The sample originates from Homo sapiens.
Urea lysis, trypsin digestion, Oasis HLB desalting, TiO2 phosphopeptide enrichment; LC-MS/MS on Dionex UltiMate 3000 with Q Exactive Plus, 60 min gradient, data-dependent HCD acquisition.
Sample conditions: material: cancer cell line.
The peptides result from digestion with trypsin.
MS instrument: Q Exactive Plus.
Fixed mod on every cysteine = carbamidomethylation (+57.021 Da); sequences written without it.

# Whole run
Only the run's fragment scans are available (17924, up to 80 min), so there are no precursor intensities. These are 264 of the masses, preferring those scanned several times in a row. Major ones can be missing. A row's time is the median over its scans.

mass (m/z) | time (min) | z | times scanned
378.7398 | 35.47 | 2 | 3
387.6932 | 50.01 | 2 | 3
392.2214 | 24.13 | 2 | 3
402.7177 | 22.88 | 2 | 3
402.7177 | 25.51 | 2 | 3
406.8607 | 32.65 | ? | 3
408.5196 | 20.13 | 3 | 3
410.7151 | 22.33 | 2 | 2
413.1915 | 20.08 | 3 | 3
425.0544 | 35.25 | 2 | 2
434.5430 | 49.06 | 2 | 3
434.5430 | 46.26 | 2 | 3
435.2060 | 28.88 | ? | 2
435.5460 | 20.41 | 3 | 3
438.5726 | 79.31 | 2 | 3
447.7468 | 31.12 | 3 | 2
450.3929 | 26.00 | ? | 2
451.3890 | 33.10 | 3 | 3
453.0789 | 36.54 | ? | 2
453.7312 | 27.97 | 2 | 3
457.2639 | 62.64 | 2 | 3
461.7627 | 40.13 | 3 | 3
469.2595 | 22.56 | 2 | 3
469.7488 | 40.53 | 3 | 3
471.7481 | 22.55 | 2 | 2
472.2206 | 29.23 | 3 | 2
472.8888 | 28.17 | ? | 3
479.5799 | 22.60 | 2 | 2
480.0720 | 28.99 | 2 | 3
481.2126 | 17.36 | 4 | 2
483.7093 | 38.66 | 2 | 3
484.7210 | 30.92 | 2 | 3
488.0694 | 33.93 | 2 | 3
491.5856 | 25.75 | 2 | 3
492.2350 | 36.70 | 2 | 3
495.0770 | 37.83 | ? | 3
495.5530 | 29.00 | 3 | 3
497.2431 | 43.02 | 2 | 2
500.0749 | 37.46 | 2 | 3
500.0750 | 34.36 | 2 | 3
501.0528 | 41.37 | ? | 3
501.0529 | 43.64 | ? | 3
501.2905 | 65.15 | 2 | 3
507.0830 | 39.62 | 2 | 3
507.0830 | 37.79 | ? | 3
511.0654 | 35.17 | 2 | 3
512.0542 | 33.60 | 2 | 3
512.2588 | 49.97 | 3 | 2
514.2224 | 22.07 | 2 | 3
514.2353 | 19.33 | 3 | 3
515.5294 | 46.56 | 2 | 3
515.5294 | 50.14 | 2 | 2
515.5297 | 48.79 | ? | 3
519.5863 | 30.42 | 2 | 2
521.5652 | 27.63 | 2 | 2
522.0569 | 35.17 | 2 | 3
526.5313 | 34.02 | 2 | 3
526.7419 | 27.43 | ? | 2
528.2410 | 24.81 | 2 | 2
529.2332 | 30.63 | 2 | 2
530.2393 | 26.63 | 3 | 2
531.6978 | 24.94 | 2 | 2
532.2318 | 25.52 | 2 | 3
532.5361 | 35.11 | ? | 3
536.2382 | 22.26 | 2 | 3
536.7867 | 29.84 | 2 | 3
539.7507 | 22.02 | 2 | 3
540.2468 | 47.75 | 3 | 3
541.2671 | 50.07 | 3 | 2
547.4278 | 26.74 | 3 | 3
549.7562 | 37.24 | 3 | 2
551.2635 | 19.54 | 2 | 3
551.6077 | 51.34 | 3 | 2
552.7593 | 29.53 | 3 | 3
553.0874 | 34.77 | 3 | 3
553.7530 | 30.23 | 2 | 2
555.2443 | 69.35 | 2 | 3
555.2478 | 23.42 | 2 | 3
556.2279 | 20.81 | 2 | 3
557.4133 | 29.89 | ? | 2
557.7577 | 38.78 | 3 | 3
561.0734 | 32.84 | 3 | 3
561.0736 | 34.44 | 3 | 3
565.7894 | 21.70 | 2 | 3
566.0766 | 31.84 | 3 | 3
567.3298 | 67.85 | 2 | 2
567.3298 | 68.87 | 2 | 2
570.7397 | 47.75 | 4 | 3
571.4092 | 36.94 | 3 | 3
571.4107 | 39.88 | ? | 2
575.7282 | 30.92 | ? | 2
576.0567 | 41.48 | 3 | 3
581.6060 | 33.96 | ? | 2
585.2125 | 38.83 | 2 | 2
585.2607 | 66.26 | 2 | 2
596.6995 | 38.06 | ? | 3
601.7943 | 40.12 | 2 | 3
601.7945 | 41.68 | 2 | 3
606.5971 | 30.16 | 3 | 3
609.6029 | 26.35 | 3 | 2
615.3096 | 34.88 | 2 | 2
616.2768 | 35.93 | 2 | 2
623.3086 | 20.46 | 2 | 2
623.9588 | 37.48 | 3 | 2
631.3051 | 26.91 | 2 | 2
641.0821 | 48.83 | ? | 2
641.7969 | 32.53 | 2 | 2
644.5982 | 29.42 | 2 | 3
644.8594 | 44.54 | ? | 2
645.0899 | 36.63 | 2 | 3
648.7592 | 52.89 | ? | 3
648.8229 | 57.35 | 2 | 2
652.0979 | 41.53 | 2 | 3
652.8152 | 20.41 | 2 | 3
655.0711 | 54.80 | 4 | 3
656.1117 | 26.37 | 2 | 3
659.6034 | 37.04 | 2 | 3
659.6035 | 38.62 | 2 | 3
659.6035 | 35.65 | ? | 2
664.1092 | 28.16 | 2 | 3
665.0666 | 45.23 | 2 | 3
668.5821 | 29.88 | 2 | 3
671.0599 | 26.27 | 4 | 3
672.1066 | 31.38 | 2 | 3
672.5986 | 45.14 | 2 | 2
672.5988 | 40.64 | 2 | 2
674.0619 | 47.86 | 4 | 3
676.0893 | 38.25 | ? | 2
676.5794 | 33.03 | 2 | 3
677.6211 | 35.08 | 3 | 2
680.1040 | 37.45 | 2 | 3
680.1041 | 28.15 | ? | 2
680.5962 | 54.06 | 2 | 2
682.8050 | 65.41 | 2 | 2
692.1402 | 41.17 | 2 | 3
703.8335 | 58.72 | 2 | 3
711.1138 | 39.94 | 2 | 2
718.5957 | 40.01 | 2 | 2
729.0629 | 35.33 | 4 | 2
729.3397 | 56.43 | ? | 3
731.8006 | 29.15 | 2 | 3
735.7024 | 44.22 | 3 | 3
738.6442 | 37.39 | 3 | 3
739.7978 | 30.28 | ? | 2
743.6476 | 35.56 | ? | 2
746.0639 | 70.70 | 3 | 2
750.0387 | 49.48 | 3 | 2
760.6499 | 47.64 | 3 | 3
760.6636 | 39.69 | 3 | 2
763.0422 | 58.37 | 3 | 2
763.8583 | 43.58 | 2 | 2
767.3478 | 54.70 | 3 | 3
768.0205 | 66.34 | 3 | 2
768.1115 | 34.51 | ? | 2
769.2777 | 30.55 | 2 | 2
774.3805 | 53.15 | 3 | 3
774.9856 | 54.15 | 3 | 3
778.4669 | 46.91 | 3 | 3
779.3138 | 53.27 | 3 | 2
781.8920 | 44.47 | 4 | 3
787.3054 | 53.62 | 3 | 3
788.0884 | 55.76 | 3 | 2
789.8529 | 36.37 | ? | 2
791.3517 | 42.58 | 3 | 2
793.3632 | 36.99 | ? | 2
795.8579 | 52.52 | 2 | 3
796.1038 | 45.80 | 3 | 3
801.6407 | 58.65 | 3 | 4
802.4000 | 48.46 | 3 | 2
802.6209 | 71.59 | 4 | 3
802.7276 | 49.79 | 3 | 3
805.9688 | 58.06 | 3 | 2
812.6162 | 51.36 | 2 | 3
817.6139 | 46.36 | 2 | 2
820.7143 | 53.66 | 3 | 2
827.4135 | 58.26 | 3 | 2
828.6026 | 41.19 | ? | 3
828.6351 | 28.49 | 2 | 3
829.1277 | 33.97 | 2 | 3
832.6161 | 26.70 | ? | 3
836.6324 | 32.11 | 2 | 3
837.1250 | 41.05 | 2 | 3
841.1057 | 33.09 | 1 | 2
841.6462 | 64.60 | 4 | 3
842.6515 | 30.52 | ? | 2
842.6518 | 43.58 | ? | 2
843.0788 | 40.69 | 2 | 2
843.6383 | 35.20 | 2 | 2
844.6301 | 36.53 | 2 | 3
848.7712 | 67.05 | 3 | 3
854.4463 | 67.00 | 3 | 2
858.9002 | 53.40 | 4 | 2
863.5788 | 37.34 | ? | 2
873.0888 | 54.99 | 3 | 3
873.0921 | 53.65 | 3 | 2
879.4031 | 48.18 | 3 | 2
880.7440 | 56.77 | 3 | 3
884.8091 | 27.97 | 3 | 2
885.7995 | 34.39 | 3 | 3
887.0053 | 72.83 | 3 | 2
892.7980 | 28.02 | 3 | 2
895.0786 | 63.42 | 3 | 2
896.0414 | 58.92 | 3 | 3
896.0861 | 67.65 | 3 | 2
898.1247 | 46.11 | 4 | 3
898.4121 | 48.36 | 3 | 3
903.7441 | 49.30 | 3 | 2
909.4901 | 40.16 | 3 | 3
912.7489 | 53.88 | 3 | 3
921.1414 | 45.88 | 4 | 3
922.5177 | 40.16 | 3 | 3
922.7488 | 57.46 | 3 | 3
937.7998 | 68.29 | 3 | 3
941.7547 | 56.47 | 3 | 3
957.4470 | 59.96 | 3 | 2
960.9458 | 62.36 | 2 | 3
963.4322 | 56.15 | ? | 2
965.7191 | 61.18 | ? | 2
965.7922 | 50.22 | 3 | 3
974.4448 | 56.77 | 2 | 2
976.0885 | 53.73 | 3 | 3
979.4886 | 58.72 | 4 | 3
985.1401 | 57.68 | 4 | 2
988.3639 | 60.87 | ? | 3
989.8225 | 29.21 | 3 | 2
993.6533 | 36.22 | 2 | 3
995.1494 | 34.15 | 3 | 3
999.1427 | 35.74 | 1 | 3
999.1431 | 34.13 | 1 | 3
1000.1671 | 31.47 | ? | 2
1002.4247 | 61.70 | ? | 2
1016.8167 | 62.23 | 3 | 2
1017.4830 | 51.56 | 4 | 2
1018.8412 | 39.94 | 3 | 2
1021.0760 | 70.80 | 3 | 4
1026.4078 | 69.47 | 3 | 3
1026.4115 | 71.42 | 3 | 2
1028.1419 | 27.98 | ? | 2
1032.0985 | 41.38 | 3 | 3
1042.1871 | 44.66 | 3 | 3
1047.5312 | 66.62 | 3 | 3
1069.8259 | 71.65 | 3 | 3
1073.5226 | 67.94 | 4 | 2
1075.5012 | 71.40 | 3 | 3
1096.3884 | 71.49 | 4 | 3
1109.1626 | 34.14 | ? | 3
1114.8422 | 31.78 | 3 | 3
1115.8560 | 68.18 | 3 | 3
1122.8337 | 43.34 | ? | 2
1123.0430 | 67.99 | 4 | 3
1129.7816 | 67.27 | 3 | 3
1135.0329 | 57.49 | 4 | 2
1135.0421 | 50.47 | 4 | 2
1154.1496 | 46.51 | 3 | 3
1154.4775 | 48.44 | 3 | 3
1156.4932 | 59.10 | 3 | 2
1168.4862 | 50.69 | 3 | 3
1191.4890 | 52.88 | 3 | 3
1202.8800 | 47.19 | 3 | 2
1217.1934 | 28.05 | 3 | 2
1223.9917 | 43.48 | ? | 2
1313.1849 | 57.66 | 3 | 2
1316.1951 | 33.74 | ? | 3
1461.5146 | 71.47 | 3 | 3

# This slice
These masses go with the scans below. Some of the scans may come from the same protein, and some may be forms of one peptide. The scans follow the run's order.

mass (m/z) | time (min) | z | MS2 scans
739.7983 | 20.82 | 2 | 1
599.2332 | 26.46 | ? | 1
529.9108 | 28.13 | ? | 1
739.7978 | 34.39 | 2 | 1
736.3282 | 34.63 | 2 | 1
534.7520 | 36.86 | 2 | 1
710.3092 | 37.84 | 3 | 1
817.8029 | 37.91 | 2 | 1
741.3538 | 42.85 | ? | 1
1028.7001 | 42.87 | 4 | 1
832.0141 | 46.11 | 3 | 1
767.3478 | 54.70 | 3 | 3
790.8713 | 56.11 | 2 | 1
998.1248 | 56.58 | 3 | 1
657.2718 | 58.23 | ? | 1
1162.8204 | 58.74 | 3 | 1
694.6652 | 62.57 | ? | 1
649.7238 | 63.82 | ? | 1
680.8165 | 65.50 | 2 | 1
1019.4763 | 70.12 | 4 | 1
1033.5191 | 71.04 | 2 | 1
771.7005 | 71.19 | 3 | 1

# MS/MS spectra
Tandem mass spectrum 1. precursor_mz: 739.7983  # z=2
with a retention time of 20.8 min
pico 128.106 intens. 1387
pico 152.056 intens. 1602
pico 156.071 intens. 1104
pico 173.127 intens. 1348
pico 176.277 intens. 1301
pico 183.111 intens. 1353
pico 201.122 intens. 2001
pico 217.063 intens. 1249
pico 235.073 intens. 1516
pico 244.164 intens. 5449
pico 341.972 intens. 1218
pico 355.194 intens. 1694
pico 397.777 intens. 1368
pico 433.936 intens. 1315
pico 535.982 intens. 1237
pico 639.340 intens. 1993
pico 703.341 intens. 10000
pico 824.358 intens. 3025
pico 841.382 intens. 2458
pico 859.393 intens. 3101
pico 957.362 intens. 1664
Matches:
  VTSSM[Oxidation]SS[Phospho]PSM[Oxidation]QPK (70%)
  VTSSM[Oxidation]S[Phospho]SPSM[Oxidation]QPK (15%)
Protein: Liprin-alpha-1 (PPFIA1, Q13136)
Annotation (first sequence): y2+ = 244.16, y6+ = 703.34, y8+ = 957.36, b2+ = 201.12, y3-NH3+ = 355.19, y8-H3PO4+ = 859.39, b2-H2O+ = 183.11, a2+ = 173.13, internal-SM[Oxidation]-H2O = 217.06, internal-SM[Oxidation] = 235.07

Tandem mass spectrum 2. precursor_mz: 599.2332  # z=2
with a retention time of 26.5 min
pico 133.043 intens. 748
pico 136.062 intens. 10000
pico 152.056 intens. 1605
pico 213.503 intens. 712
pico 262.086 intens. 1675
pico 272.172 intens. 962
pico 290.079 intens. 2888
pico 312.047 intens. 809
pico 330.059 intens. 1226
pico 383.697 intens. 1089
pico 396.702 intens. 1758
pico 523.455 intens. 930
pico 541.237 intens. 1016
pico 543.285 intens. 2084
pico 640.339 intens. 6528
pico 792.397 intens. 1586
Matches:
  CETS[Phospho]PPSSPR (80%)
  CET[Phospho]SPPSSPR (10%)
Protein: Liprin-alpha-1 (PPFIA1, Q13136) (or a close relative)
Annotation (first sequence): y2+ = 272.17, y5+ = 543.29, y6+ = 640.34, b2+ = 290.08, a1+ = 133.04, a2+ = 262.09

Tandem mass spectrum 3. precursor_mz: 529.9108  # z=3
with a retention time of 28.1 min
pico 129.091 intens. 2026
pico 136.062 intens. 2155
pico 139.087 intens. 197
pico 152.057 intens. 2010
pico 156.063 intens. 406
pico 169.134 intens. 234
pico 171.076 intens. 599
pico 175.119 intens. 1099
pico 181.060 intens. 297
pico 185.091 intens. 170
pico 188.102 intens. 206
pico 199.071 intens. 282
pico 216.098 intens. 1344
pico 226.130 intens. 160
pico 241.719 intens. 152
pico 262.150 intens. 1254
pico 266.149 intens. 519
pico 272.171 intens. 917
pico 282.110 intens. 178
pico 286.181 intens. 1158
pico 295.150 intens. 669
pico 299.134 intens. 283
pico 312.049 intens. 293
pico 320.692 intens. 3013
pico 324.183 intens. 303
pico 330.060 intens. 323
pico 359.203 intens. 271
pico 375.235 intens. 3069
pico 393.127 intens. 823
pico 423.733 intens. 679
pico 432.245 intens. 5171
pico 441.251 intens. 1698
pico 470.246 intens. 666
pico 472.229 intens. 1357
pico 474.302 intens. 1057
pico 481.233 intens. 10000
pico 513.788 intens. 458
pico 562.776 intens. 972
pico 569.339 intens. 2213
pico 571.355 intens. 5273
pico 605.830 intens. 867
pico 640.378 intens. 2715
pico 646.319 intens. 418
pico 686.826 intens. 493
Matches:
  TNTM[Oxidation]NGSKS[Phospho]PVISR (95%)
Protein: Protein enabled homolog (ENAH, Q8N8S7)
Annotation: y1+ = 175.12, y2+ = 262.15, y3+ = 375.24, y4+ = 474.30, y5+ = 571.36, y5++ = 286.18, y10++ = 562.78, b2+ = 216.10, y6-H3PO4+ = 640.38, y6-H3PO4++ = 320.69, y10-H3PO4++ = 513.79, b2-NH3+ = 199.07, b3-H2O+ = 299.13, a2+ = 188.10

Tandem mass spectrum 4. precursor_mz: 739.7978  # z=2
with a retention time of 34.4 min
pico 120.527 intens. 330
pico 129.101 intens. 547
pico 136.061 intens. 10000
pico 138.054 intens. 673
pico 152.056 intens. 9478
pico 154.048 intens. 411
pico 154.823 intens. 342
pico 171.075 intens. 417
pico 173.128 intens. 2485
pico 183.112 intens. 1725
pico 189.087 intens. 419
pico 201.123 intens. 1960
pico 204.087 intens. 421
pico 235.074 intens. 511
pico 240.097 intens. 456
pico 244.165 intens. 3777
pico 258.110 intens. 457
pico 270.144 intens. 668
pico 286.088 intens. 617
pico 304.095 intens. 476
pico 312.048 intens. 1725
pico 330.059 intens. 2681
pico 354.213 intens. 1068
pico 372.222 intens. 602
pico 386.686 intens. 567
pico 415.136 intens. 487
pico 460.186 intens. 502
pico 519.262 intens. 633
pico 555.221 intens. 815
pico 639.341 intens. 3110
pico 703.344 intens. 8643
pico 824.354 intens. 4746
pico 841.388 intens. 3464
Matches:
  VTSSM[Oxidation]SS[Phospho]PSM[Oxidation]QPK (80%)
  VTSSM[Oxidation]S[Phospho]SPSM[Oxidation]QPK (10%)
Protein: Liprin-alpha-1 (PPFIA1, Q13136)
Annotation (first sequence): y2+ = 244.17, y3+ = 372.22, y4+ = 519.26, y6+ = 703.34, b2+ = 201.12, y1-H2O+ = 129.10, y3-H2O+ = 354.21, y6-CH4SO+ = 639.34, y7-H3PO4++ = 386.69, b2-H2O+ = 183.11, b3-H2O+ = 270.14, a2+ = 173.13, internal-PSM[Oxidation]Q = 460.19

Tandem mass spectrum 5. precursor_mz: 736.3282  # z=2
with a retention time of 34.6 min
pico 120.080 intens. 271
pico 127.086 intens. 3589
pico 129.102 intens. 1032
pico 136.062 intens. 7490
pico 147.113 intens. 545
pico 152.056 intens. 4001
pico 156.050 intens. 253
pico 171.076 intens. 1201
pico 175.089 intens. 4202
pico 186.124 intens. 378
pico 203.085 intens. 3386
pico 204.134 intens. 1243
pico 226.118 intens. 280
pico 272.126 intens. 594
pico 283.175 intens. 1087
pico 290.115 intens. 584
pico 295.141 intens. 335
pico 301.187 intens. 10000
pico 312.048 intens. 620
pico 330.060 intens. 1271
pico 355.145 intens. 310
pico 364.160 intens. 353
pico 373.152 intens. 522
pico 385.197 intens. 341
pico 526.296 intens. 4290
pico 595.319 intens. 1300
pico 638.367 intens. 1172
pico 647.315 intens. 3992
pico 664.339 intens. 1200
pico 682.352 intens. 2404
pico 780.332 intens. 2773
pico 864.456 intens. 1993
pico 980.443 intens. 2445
Matches:
  AMSTTSISS[Phospho]PQPGK (95%)
Protein: Drebrin-like protein (DBNL, Q9UJU6)
Annotation: y1+ = 147.11, y2+ = 204.13, y3+ = 301.19, y5+ = 526.30, y7+ = 780.33, y9+ = 980.44, b2+ = 203.09, b3+ = 290.12, y1-H2O+ = 129.10, y2-H2O+ = 186.12, y3-H2O+ = 283.18, y6-H3PO4+ = 595.32, y7-H3PO4+ = 682.35, b4-H2O+ = 373.15, a2+ = 175.09, internal-PQ = 226.12

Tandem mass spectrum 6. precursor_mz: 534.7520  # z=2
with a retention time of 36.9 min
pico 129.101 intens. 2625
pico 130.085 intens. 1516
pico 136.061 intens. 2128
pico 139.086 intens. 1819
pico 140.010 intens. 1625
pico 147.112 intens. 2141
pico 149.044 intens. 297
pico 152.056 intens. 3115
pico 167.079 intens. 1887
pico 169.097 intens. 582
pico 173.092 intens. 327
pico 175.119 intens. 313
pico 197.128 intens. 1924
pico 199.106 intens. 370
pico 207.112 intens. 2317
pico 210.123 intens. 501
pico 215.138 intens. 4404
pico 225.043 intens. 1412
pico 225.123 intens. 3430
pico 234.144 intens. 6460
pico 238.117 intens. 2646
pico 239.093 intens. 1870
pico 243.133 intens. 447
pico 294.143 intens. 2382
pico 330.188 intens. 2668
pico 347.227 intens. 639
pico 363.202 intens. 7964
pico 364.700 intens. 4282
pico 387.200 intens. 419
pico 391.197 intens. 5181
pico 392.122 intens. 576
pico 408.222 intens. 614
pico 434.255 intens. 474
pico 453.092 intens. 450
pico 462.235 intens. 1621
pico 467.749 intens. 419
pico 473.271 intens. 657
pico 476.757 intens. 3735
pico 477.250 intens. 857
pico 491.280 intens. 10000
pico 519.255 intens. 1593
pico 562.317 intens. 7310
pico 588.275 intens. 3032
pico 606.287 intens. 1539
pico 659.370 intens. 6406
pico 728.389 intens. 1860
Matches:
  ELS[Phospho]PAGSISK (99%)
Protein: Poly(A)-specific ribonuclease PARN (PARN, O95453)
Annotation: y1+ = 147.11, y2+ = 234.14, y3+ = 347.23, y4+ = 434.26, y5+ = 491.28, y6+ = 562.32, y7+ = 659.37, y7++ = 330.19, b2+ = 243.13, y1-H2O+ = 129.10, y1-NH3+ = 130.09, y5-H2O+ = 473.27, y8-H3PO4+ = 728.39, y8-H3PO4++ = 364.70, b2-H2O+ = 225.12, b3-H2O+ = 392.12, a2+ = 215.14, internal-PA = 169.10

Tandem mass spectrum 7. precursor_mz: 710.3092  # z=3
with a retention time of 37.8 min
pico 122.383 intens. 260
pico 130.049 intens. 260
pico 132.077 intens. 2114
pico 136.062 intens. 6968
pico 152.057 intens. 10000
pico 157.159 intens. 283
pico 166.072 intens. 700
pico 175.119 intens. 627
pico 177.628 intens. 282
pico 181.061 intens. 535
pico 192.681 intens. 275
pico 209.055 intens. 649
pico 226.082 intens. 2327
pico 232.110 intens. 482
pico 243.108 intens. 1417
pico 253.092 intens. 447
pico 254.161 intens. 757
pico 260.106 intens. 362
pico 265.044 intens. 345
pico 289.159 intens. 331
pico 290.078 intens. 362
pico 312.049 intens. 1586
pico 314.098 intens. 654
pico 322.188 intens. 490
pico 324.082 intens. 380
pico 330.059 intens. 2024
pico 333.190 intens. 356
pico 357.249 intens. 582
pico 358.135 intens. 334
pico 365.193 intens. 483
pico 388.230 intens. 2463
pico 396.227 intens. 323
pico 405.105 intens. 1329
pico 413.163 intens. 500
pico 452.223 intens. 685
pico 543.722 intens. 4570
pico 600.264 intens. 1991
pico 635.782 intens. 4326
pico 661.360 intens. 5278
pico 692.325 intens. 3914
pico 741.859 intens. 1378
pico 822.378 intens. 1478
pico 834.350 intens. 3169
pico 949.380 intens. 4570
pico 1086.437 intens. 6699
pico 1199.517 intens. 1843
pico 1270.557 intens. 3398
Matches:
  NQDECVIALHDCNGDVNR (99%)
Protein: Ubiquitin-associated protein 2-like (UBAP2L, Q14157)
Annotation: y1+ = 175.12, y2+ = 289.16, y3+ = 388.23, y7+ = 834.35, y8+ = 949.38, y9+ = 1086.44, y9++ = 543.72, y10+ = 1199.52, y10++ = 600.26, y11+ = 1270.56, y11++ = 635.78, y12++ = 692.33, y13++ = 741.86, b2+ = 243.11, b3+ = 358.14, b2-NH3+ = 226.08, internal-CV-CO = 232.11, internal-HD = 253.09, internal-CV = 260.11, internal-EC = 290.08, internal-ALH = 322.19, internal-DEC = 405.11

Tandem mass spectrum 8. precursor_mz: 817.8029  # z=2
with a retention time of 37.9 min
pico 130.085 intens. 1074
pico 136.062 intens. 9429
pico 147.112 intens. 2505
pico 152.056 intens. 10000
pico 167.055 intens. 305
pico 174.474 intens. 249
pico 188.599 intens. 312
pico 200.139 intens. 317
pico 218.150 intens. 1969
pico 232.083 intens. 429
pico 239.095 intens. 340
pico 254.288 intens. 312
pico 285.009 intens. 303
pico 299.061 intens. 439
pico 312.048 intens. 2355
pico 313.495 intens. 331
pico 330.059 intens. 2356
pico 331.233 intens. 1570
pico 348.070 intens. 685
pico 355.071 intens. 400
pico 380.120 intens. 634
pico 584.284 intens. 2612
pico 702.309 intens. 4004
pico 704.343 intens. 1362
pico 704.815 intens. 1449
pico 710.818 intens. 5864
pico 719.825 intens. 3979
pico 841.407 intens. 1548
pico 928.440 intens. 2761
Matches:
  SS[Phospho]DGS[Phospho]LSHEEDLAK (50%)
  S[Phospho]SDGS[Phospho]LSHEEDLAK (40%)
Protein: Liprin-alpha-1 (PPFIA1, Q13136)
Annotation (first sequence): y1+ = 147.11, y2+ = 218.15, y3+ = 331.23, y6+ = 704.34, y7+ = 841.41, y8+ = 928.44, y1-NH3+ = 130.09, y2-H2O+ = 200.14, y11-H3PO4++ = 584.28

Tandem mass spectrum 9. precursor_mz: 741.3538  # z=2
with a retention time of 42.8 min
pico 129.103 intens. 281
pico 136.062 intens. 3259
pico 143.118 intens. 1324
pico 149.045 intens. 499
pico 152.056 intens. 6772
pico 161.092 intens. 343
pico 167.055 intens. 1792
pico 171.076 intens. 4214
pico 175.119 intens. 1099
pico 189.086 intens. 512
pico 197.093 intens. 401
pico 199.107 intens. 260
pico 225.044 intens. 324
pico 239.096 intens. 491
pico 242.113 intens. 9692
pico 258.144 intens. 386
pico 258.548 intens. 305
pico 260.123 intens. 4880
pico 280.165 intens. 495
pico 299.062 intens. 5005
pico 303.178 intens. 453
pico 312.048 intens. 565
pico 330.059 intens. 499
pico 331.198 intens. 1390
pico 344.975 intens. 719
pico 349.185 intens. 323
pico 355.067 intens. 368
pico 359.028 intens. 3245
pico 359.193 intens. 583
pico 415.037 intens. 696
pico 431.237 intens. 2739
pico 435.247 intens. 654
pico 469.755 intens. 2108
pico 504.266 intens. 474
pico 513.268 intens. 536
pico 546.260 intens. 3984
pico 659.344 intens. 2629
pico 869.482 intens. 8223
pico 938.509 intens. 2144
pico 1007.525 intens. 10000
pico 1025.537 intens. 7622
Matches:
  TSAVSS[Phospho]PLLDQQR (99%)
Protein: Zinc finger CCCH domain-containing protein 13 (ZC3H13, Q5T200)
Annotation: y1+ = 175.12, y2+ = 303.18, y3+ = 431.24, y4+ = 546.26, y5+ = 659.34, y7+ = 869.48, y7++ = 435.25, b2+ = 189.09, b3+ = 260.12, b4+ = 359.19, y8-H3PO4+ = 938.51, y8-H3PO4++ = 469.76, y9-H3PO4+ = 1025.54, y9-H3PO4++ = 513.27, b2-H2O+ = 171.08, b3-H2O+ = 242.11, a2+ = 161.09, a4+ = 331.20, internal-SAV = 258.14

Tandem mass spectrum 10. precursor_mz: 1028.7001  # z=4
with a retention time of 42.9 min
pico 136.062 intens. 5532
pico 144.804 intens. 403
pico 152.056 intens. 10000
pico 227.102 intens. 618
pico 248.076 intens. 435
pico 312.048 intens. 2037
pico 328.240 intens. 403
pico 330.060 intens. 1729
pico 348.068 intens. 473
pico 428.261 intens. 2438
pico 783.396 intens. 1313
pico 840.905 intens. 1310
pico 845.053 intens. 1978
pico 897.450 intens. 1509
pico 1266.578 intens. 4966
Matches:
  KGGSY[Phospho]VFQSDEGPEPEAEESDLDSGSVHSASGRPDGPVR (20%)
  KGGS[Phospho]YVFQSDEGPEPEAEESDLDSGSVHSASGRPDGPVR (20%)
  KGGSYVFQS[Phospho]DEGPEPEAEESDLDSGSVHSASGRPDGPVR (15%)
  KGGSYVFQSDEGPEPEAEES[Phospho]DLDSGSVHSASGRPDGPVR (5%)
Protein: Chromodomain-helicase-DNA-binding protein 3 (CHD3, Q12873), if the peptide is right
Annotation (first sequence): y4+ = 428.26, y16++ = 783.40, y17++ = 840.91, y18++ = 897.45

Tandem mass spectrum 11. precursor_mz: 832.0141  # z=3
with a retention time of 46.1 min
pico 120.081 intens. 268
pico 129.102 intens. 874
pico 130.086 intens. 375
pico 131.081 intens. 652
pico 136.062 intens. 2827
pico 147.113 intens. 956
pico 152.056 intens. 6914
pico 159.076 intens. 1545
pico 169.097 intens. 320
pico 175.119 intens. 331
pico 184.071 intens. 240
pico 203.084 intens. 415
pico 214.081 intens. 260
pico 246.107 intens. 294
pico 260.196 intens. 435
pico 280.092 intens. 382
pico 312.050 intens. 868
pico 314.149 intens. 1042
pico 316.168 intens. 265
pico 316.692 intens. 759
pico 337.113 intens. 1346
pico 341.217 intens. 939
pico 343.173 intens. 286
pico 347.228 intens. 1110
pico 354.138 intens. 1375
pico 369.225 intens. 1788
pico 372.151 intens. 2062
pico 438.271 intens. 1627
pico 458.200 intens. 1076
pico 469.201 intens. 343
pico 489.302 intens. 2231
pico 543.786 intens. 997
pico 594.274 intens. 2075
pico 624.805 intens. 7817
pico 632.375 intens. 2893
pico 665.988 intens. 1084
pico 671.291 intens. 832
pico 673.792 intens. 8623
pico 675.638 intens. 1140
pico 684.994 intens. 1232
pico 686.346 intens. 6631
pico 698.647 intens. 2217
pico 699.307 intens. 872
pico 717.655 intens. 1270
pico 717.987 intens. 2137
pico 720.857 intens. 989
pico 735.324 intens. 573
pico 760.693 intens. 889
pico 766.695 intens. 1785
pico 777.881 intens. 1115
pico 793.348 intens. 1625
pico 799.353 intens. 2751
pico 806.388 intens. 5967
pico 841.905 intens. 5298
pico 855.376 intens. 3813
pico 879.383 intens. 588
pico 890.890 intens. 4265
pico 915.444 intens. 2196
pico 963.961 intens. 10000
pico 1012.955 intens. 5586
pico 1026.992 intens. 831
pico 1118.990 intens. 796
Matches:
  TGSGS[Phospho]PFAGNS[Phospho]PAREGEQDAASLK (95%)
  TGS[Phospho]GSPFAGNS[Phospho]PAREGEQDAASLK (5%)
Protein: Zinc finger CCCH domain-containing protein 4 (ZC3H4, Q9UPT8)
Annotation (first sequence): y1+ = 147.11, y2+ = 260.20, y3+ = 347.23, y5+ = 489.30, y13++ = 686.35, y16++ = 855.38, y17++ = 890.89, y19++ = 1012.96, b2+ = 159.08, b3+ = 246.11, y1-H2O+ = 129.10, y1-NH3+ = 130.09, y14-H3PO4++ = 720.86, y15-H3PO4++ = 777.88, y16-H3PO4++ = 806.39, y17-H3PO4++ = 841.91, y18-H3PO4++ = 915.44, y19-H3PO4++ = 963.96, b5-H3PO4+ = 372.15, b6-H3PO4+ = 469.20, a2+ = 131.08, precursor-H3PO4+++ = 799.35, internal-PA = 169.10, internal-REG = 343.17, imm F = 120.08

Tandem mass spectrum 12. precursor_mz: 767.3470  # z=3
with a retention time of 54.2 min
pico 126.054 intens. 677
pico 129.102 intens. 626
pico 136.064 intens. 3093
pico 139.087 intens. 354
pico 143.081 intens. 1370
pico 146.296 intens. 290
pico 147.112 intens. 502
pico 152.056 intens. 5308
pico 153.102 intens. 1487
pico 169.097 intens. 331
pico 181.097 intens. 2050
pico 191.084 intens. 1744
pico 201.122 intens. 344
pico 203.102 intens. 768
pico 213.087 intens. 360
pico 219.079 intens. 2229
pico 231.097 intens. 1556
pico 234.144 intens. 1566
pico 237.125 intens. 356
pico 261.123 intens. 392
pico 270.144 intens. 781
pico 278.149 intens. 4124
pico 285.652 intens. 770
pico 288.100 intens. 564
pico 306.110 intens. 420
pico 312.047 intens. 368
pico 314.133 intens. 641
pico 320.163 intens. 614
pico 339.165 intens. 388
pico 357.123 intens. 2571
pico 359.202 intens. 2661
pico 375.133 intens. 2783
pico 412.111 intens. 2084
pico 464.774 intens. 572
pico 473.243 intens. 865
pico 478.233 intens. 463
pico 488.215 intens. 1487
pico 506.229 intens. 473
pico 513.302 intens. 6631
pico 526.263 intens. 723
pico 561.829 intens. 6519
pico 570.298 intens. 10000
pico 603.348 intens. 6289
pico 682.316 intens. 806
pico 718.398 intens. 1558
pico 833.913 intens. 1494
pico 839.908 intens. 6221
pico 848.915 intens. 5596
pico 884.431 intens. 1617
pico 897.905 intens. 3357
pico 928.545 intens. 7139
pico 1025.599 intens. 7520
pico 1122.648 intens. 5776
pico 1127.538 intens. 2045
Matches:
  SMSSIPPYPASSLAS[Phospho]SSPPGSGR (40%)
  SMSSIPPYPASSLASSS[Phospho]PPGSGR (30%)
  SMSSIPPYPASSLASS[Phospho]SPPGSGR (10%)
  SMSSIPPYPASS[Phospho]LASSSPPGSGR (5%)
Protein: Liprin-alpha-1 (PPFIA1, Q13136)
Annotation (first sequence): y5+ = 473.24, y5++ = 237.13, y6+ = 570.30, y6++ = 285.65, y18++ = 897.91, b2+ = 219.08, b3+ = 306.11, b5+ = 506.23, y7-H2O++ = 320.16, y18-H3PO4++ = 848.92, b3-H2O+ = 288.10, b4-H2O+ = 375.13, b5-H2O+ = 488.22, b7-H2O+ = 682.32, a2+ = 191.08, a5+ = 478.23, internal-SPPG = 339.17, internal-PPYPA = 526.26

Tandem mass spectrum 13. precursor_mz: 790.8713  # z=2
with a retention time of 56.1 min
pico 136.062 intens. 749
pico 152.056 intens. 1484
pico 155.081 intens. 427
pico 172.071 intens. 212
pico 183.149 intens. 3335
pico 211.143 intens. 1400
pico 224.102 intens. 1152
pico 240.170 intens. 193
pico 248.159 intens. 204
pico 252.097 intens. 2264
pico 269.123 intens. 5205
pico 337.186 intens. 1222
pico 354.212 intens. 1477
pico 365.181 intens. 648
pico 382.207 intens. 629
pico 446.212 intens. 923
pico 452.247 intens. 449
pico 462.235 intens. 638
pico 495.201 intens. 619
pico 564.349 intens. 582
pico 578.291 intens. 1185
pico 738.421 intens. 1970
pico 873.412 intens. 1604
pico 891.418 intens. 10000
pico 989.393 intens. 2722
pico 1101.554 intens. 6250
Matches:
  NGPLPIPSEGS[Phospho]GFTK (70%)
  NGPLPIPS[Phospho]EGSGFTK (25%)
Protein: Proteasome adapter and scaffold protein ECM29 (ECPAS, Q5VYK3)
Annotation (first sequence): y2+ = 248.16, y4+ = 452.25, y9+ = 989.39, y9++ = 495.20, b2+ = 172.07, b3+ = 269.12, b4+ = 382.21, y6-H3PO4+ = 578.29, y9-H3PO4+ = 891.42, y9-H3PO4++ = 446.21, y11-H3PO4+ = 1101.55, b3-NH3+ = 252.10, b4-NH3+ = 365.18, b5-NH3+ = 462.24, a4+ = 354.21, internal-GP = 155.08, internal-PL-CO = 183.15, internal-PL = 211.14

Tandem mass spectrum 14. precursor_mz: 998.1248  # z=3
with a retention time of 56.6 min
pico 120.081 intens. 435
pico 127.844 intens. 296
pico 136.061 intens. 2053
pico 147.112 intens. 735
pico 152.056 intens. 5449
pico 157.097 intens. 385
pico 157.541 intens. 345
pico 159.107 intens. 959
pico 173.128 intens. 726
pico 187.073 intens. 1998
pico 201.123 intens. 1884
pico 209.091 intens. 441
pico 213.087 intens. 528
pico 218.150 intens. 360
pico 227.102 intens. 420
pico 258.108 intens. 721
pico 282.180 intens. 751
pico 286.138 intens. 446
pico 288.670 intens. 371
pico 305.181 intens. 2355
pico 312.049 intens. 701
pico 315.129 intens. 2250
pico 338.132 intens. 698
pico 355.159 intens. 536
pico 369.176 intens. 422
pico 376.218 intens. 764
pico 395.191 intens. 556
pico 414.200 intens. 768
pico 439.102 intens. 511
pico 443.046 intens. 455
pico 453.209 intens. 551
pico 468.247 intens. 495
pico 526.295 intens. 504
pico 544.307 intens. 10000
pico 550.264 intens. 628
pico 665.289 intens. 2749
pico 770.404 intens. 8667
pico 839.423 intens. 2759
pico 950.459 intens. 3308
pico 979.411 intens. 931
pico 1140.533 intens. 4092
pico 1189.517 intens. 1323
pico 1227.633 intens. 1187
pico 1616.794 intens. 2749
Matches:
  LSVGEQPDVTHDPYEFLQS[Phospho]PEPAASAK (90%)
Protein: Bromodomain-containing protein 9 (BRD9, Q9H8M2)
Annotation: y1+ = 147.11, y2+ = 218.15, y3+ = 305.18, y4+ = 376.22, y6+ = 544.31, y8+ = 770.40, b2+ = 201.12, y6-H2O+ = 526.30, y9-H3PO4+ = 839.42, y12-H3PO4+ = 1227.63, y15-H3PO4+ = 1616.79, b3-H2O+ = 282.18, b5-H2O+ = 468.25, a2+ = 173.13, internal-VG = 157.10, internal-PE-H2O = 209.09, internal-PD = 213.09, internal-PE = 227.10, internal-EQ = 258.11, internal-VGE = 286.14, internal-GEQ = 315.13, internal-EQP = 355.16, internal-EPAA = 369.18, internal-PEPA = 395.19, internal-VGEQ = 414.20, internal-DVTH = 453.21, internal-PDVTH = 550.26, internal-PDVTHD = 665.29, imm F = 120.08

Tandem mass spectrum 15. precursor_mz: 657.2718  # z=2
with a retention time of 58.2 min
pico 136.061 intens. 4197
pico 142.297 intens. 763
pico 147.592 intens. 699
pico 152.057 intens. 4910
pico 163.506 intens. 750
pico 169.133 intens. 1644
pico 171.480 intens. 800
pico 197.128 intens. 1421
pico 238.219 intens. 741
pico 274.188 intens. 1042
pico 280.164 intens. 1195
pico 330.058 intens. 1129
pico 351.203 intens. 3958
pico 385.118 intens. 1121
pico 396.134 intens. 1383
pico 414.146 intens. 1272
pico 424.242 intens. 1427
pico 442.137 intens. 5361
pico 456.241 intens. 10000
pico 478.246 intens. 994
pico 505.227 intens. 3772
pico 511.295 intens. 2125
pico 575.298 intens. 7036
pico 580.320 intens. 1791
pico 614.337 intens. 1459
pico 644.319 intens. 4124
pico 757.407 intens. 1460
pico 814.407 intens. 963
Matches:
  CSGPGLS[Phospho]PGM[Oxidation]VR (95%)
Protein: Filamin-A (FLNA, P21333)
Annotation: y2+ = 274.19, y4+ = 478.25, y5+ = 575.30, y9++ = 505.23, y5-CH4SO+ = 511.30, y6-H3PO4+ = 644.32, y7-H3PO4+ = 757.41, y9-H3PO4++ = 456.24

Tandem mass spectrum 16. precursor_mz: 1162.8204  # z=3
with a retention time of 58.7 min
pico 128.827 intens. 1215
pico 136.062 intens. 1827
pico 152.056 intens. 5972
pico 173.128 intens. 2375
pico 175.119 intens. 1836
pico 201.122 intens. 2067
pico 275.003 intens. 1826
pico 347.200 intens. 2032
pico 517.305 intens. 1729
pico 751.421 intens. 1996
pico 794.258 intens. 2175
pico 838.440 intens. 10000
Matches: unidentified

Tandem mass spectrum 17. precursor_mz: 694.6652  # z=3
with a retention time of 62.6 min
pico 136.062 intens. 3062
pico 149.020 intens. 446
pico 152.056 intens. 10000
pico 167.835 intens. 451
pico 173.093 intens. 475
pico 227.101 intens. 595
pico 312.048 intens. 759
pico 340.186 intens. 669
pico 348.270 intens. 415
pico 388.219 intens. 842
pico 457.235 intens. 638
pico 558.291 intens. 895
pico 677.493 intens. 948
Matches:
  IPEISIQDMTAQVTS[Phospho]PSGK (55%)
Protein: Filamin-A (FLNA, P21333), if the peptide is right
Annotation: y4+ = 388.22, b3+ = 340.19, y5-H3PO4+ = 457.24, y6-H3PO4+ = 558.29

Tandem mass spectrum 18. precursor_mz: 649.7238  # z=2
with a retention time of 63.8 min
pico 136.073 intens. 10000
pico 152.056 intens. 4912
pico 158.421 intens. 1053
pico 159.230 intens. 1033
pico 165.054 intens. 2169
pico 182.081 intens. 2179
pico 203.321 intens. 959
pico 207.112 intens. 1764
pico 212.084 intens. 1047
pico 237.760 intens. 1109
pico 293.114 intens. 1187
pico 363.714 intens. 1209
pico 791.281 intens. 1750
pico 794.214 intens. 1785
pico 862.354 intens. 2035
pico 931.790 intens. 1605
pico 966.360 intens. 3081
Matches: no reliable match

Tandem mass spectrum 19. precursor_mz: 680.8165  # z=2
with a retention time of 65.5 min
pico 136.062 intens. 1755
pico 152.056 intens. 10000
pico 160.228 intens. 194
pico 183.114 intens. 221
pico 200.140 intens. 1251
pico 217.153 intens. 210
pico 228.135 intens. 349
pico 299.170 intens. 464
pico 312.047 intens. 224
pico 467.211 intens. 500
Matches:
  NLALS[Phospho]RES[Phospho]LVV (90%)
Protein: Lipolysis-stimulated lipoprotein receptor (LSR, Q86X29)
Annotation: y2+ = 217.15, b2+ = 228.14, b3+ = 299.17, b8-H3PO4++ = 467.21, a2+ = 200.14

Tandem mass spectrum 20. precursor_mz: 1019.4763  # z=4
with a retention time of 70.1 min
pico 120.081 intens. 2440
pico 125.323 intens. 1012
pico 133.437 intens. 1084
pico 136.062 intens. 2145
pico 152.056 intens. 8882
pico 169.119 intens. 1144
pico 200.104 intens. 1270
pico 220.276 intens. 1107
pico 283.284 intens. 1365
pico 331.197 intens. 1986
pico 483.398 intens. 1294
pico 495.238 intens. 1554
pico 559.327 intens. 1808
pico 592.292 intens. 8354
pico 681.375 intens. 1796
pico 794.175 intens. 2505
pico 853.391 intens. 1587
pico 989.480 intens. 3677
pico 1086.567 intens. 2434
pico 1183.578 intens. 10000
Matches:
  QAFTPSSTMMEVFLQEKS[Phospho]PAVATSTAAPPPPSS[Phospho]PLPSK (15%)
  QAFT[Phospho]PSSTMMEVFLQEKSPAVATSTAAPPPPSS[Phospho]PLPSK (10%)
Protein: Ubiquitin-associated protein 2-like (UBAP2L, Q14157), if the peptide is right
Annotation (first sequence): y3+ = 331.20, y9+ = 989.48, y9++ = 495.24, y11+ = 1183.58, y11++ = 592.29, b2+ = 200.10, imm F = 120.08

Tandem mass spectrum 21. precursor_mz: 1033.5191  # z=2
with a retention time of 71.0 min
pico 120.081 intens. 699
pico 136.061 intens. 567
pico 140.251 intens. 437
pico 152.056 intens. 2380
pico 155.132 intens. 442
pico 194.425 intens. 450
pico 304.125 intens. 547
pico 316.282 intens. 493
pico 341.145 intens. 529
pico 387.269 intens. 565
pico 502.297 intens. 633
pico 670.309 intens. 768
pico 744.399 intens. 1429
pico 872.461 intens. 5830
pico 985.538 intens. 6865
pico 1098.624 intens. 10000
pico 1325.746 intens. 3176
Matches:
  LSFS[Phospho]PENILIQNQDIVR (75%)
  LS[Phospho]FSPENILIQNQDIVR (10%)
Protein: Little elongation complex subunit 1 (ICE1, Q9Y2F5)
Annotation (first sequence): y3+ = 387.27, y4+ = 502.30, y6+ = 744.40, y7+ = 872.46, y8+ = 985.54, y9+ = 1098.62, y11+ = 1325.75, internal-PEN = 341.15, imm F = 120.08

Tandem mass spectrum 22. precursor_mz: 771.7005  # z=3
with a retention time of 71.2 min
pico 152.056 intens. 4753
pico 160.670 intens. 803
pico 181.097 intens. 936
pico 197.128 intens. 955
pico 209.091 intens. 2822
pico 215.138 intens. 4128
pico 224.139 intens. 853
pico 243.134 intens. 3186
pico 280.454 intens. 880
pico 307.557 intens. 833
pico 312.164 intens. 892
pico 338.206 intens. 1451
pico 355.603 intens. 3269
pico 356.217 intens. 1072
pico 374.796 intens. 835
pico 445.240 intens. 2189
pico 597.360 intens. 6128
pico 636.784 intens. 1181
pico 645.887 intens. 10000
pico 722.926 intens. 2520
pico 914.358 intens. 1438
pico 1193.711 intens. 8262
Matches:
  ELLVSALQELESSTSNS[Phospho]PSNK (45%)
  ELLVSALQELESSTS[Phospho]NSPSNK (10%)
Protein: Conserved oligomeric Golgi complex subunit 1 (COG1, Q8WTW3), if the peptide is right
Annotation (first sequence): y4+ = 445.24, y8+ = 914.36, b2+ = 243.13, b3+ = 356.22, b3-H2O+ = 338.21, a2+ = 215.14

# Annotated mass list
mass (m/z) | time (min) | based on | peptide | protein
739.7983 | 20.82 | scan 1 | VTSSM[Oxidation]SS[Phospho]PSM[Oxidation]QPK (site uncertain) | PPFIA1
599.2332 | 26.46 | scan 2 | CETS[Phospho]PPSSPR (site uncertain) | PPFIA1 (or a close relative)
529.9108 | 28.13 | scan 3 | TNTM[Oxidation]NGSKS[Phospho]PVISR | ENAH
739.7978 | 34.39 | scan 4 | VTSSM[Oxidation]SS[Phospho]PSM[Oxidation]QPK (site uncertain) | PPFIA1
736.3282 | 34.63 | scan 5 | AMSTTSISS[Phospho]PQPGK | DBNL
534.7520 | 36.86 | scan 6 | ELS[Phospho]PAGSISK | PARN
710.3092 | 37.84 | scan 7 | NQDECVIALHDCNGDVNR | UBAP2L
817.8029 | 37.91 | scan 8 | SS[Phospho]DGS[Phospho]LSHEEDLAK (site uncertain) | PPFIA1
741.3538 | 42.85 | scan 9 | TSAVSS[Phospho]PLLDQQR | ZC3H13
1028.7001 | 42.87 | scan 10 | KGGSY[Phospho]VFQSDEGPEPEAEESDLDSGSVHSASGRPDGPVR (only a guess) | CHD3, if the peptide is right
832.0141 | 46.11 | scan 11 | TGSGS[Phospho]PFAGNS[Phospho]PAREGEQDAASLK (site uncertain) | ZC3H4
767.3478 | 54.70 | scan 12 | SMSSIPPYPASSLAS[Phospho]SSPPGSGR (site uncertain) | PPFIA1
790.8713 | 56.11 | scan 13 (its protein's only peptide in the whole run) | NGPLPIPSEGS[Phospho]GFTK (site uncertain) | ECPAS (rests on one peptide)
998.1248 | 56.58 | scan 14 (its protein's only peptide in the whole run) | LSVGEQPDVTHDPYEFLQS[Phospho]PEPAASAK | BRD9 (rests on one peptide)
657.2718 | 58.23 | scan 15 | CSGPGLS[Phospho]PGM[Oxidation]VR | FLNA
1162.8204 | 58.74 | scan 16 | unlabelled | -
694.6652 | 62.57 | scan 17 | IPEISIQDMTAQVTS[Phospho]PSGK (uncertain) | FLNA, if the peptide is right
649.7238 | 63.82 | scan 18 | unlabelled | -
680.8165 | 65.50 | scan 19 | NLALS[Phospho]RES[Phospho]LVV | LSR
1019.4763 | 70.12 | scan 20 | QAFTPSSTMMEVFLQEKS[Phospho]PAVATSTAAPPPPSS[Phospho]PLPSK (only a guess) | UBAP2L, if the peptide is right
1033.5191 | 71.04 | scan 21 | LSFS[Phospho]PENILIQNQDIVR (site uncertain) | ICE1
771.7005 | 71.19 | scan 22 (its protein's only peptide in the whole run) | ELLVSALQELESSTSNS[Phospho]PSNK (only a guess) | COG1, if the peptide is right (rests on one peptide)

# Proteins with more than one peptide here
- Scans 1, 2, 4, 8 and 12: 4 peptides of Liprin-alpha-1 (PPFIA1, Q13136). These scans cover residues 238-251, 677-699, 738-747 and 1166-1178 of its 1202 residues. 1 of the peptides could also come from a close relative.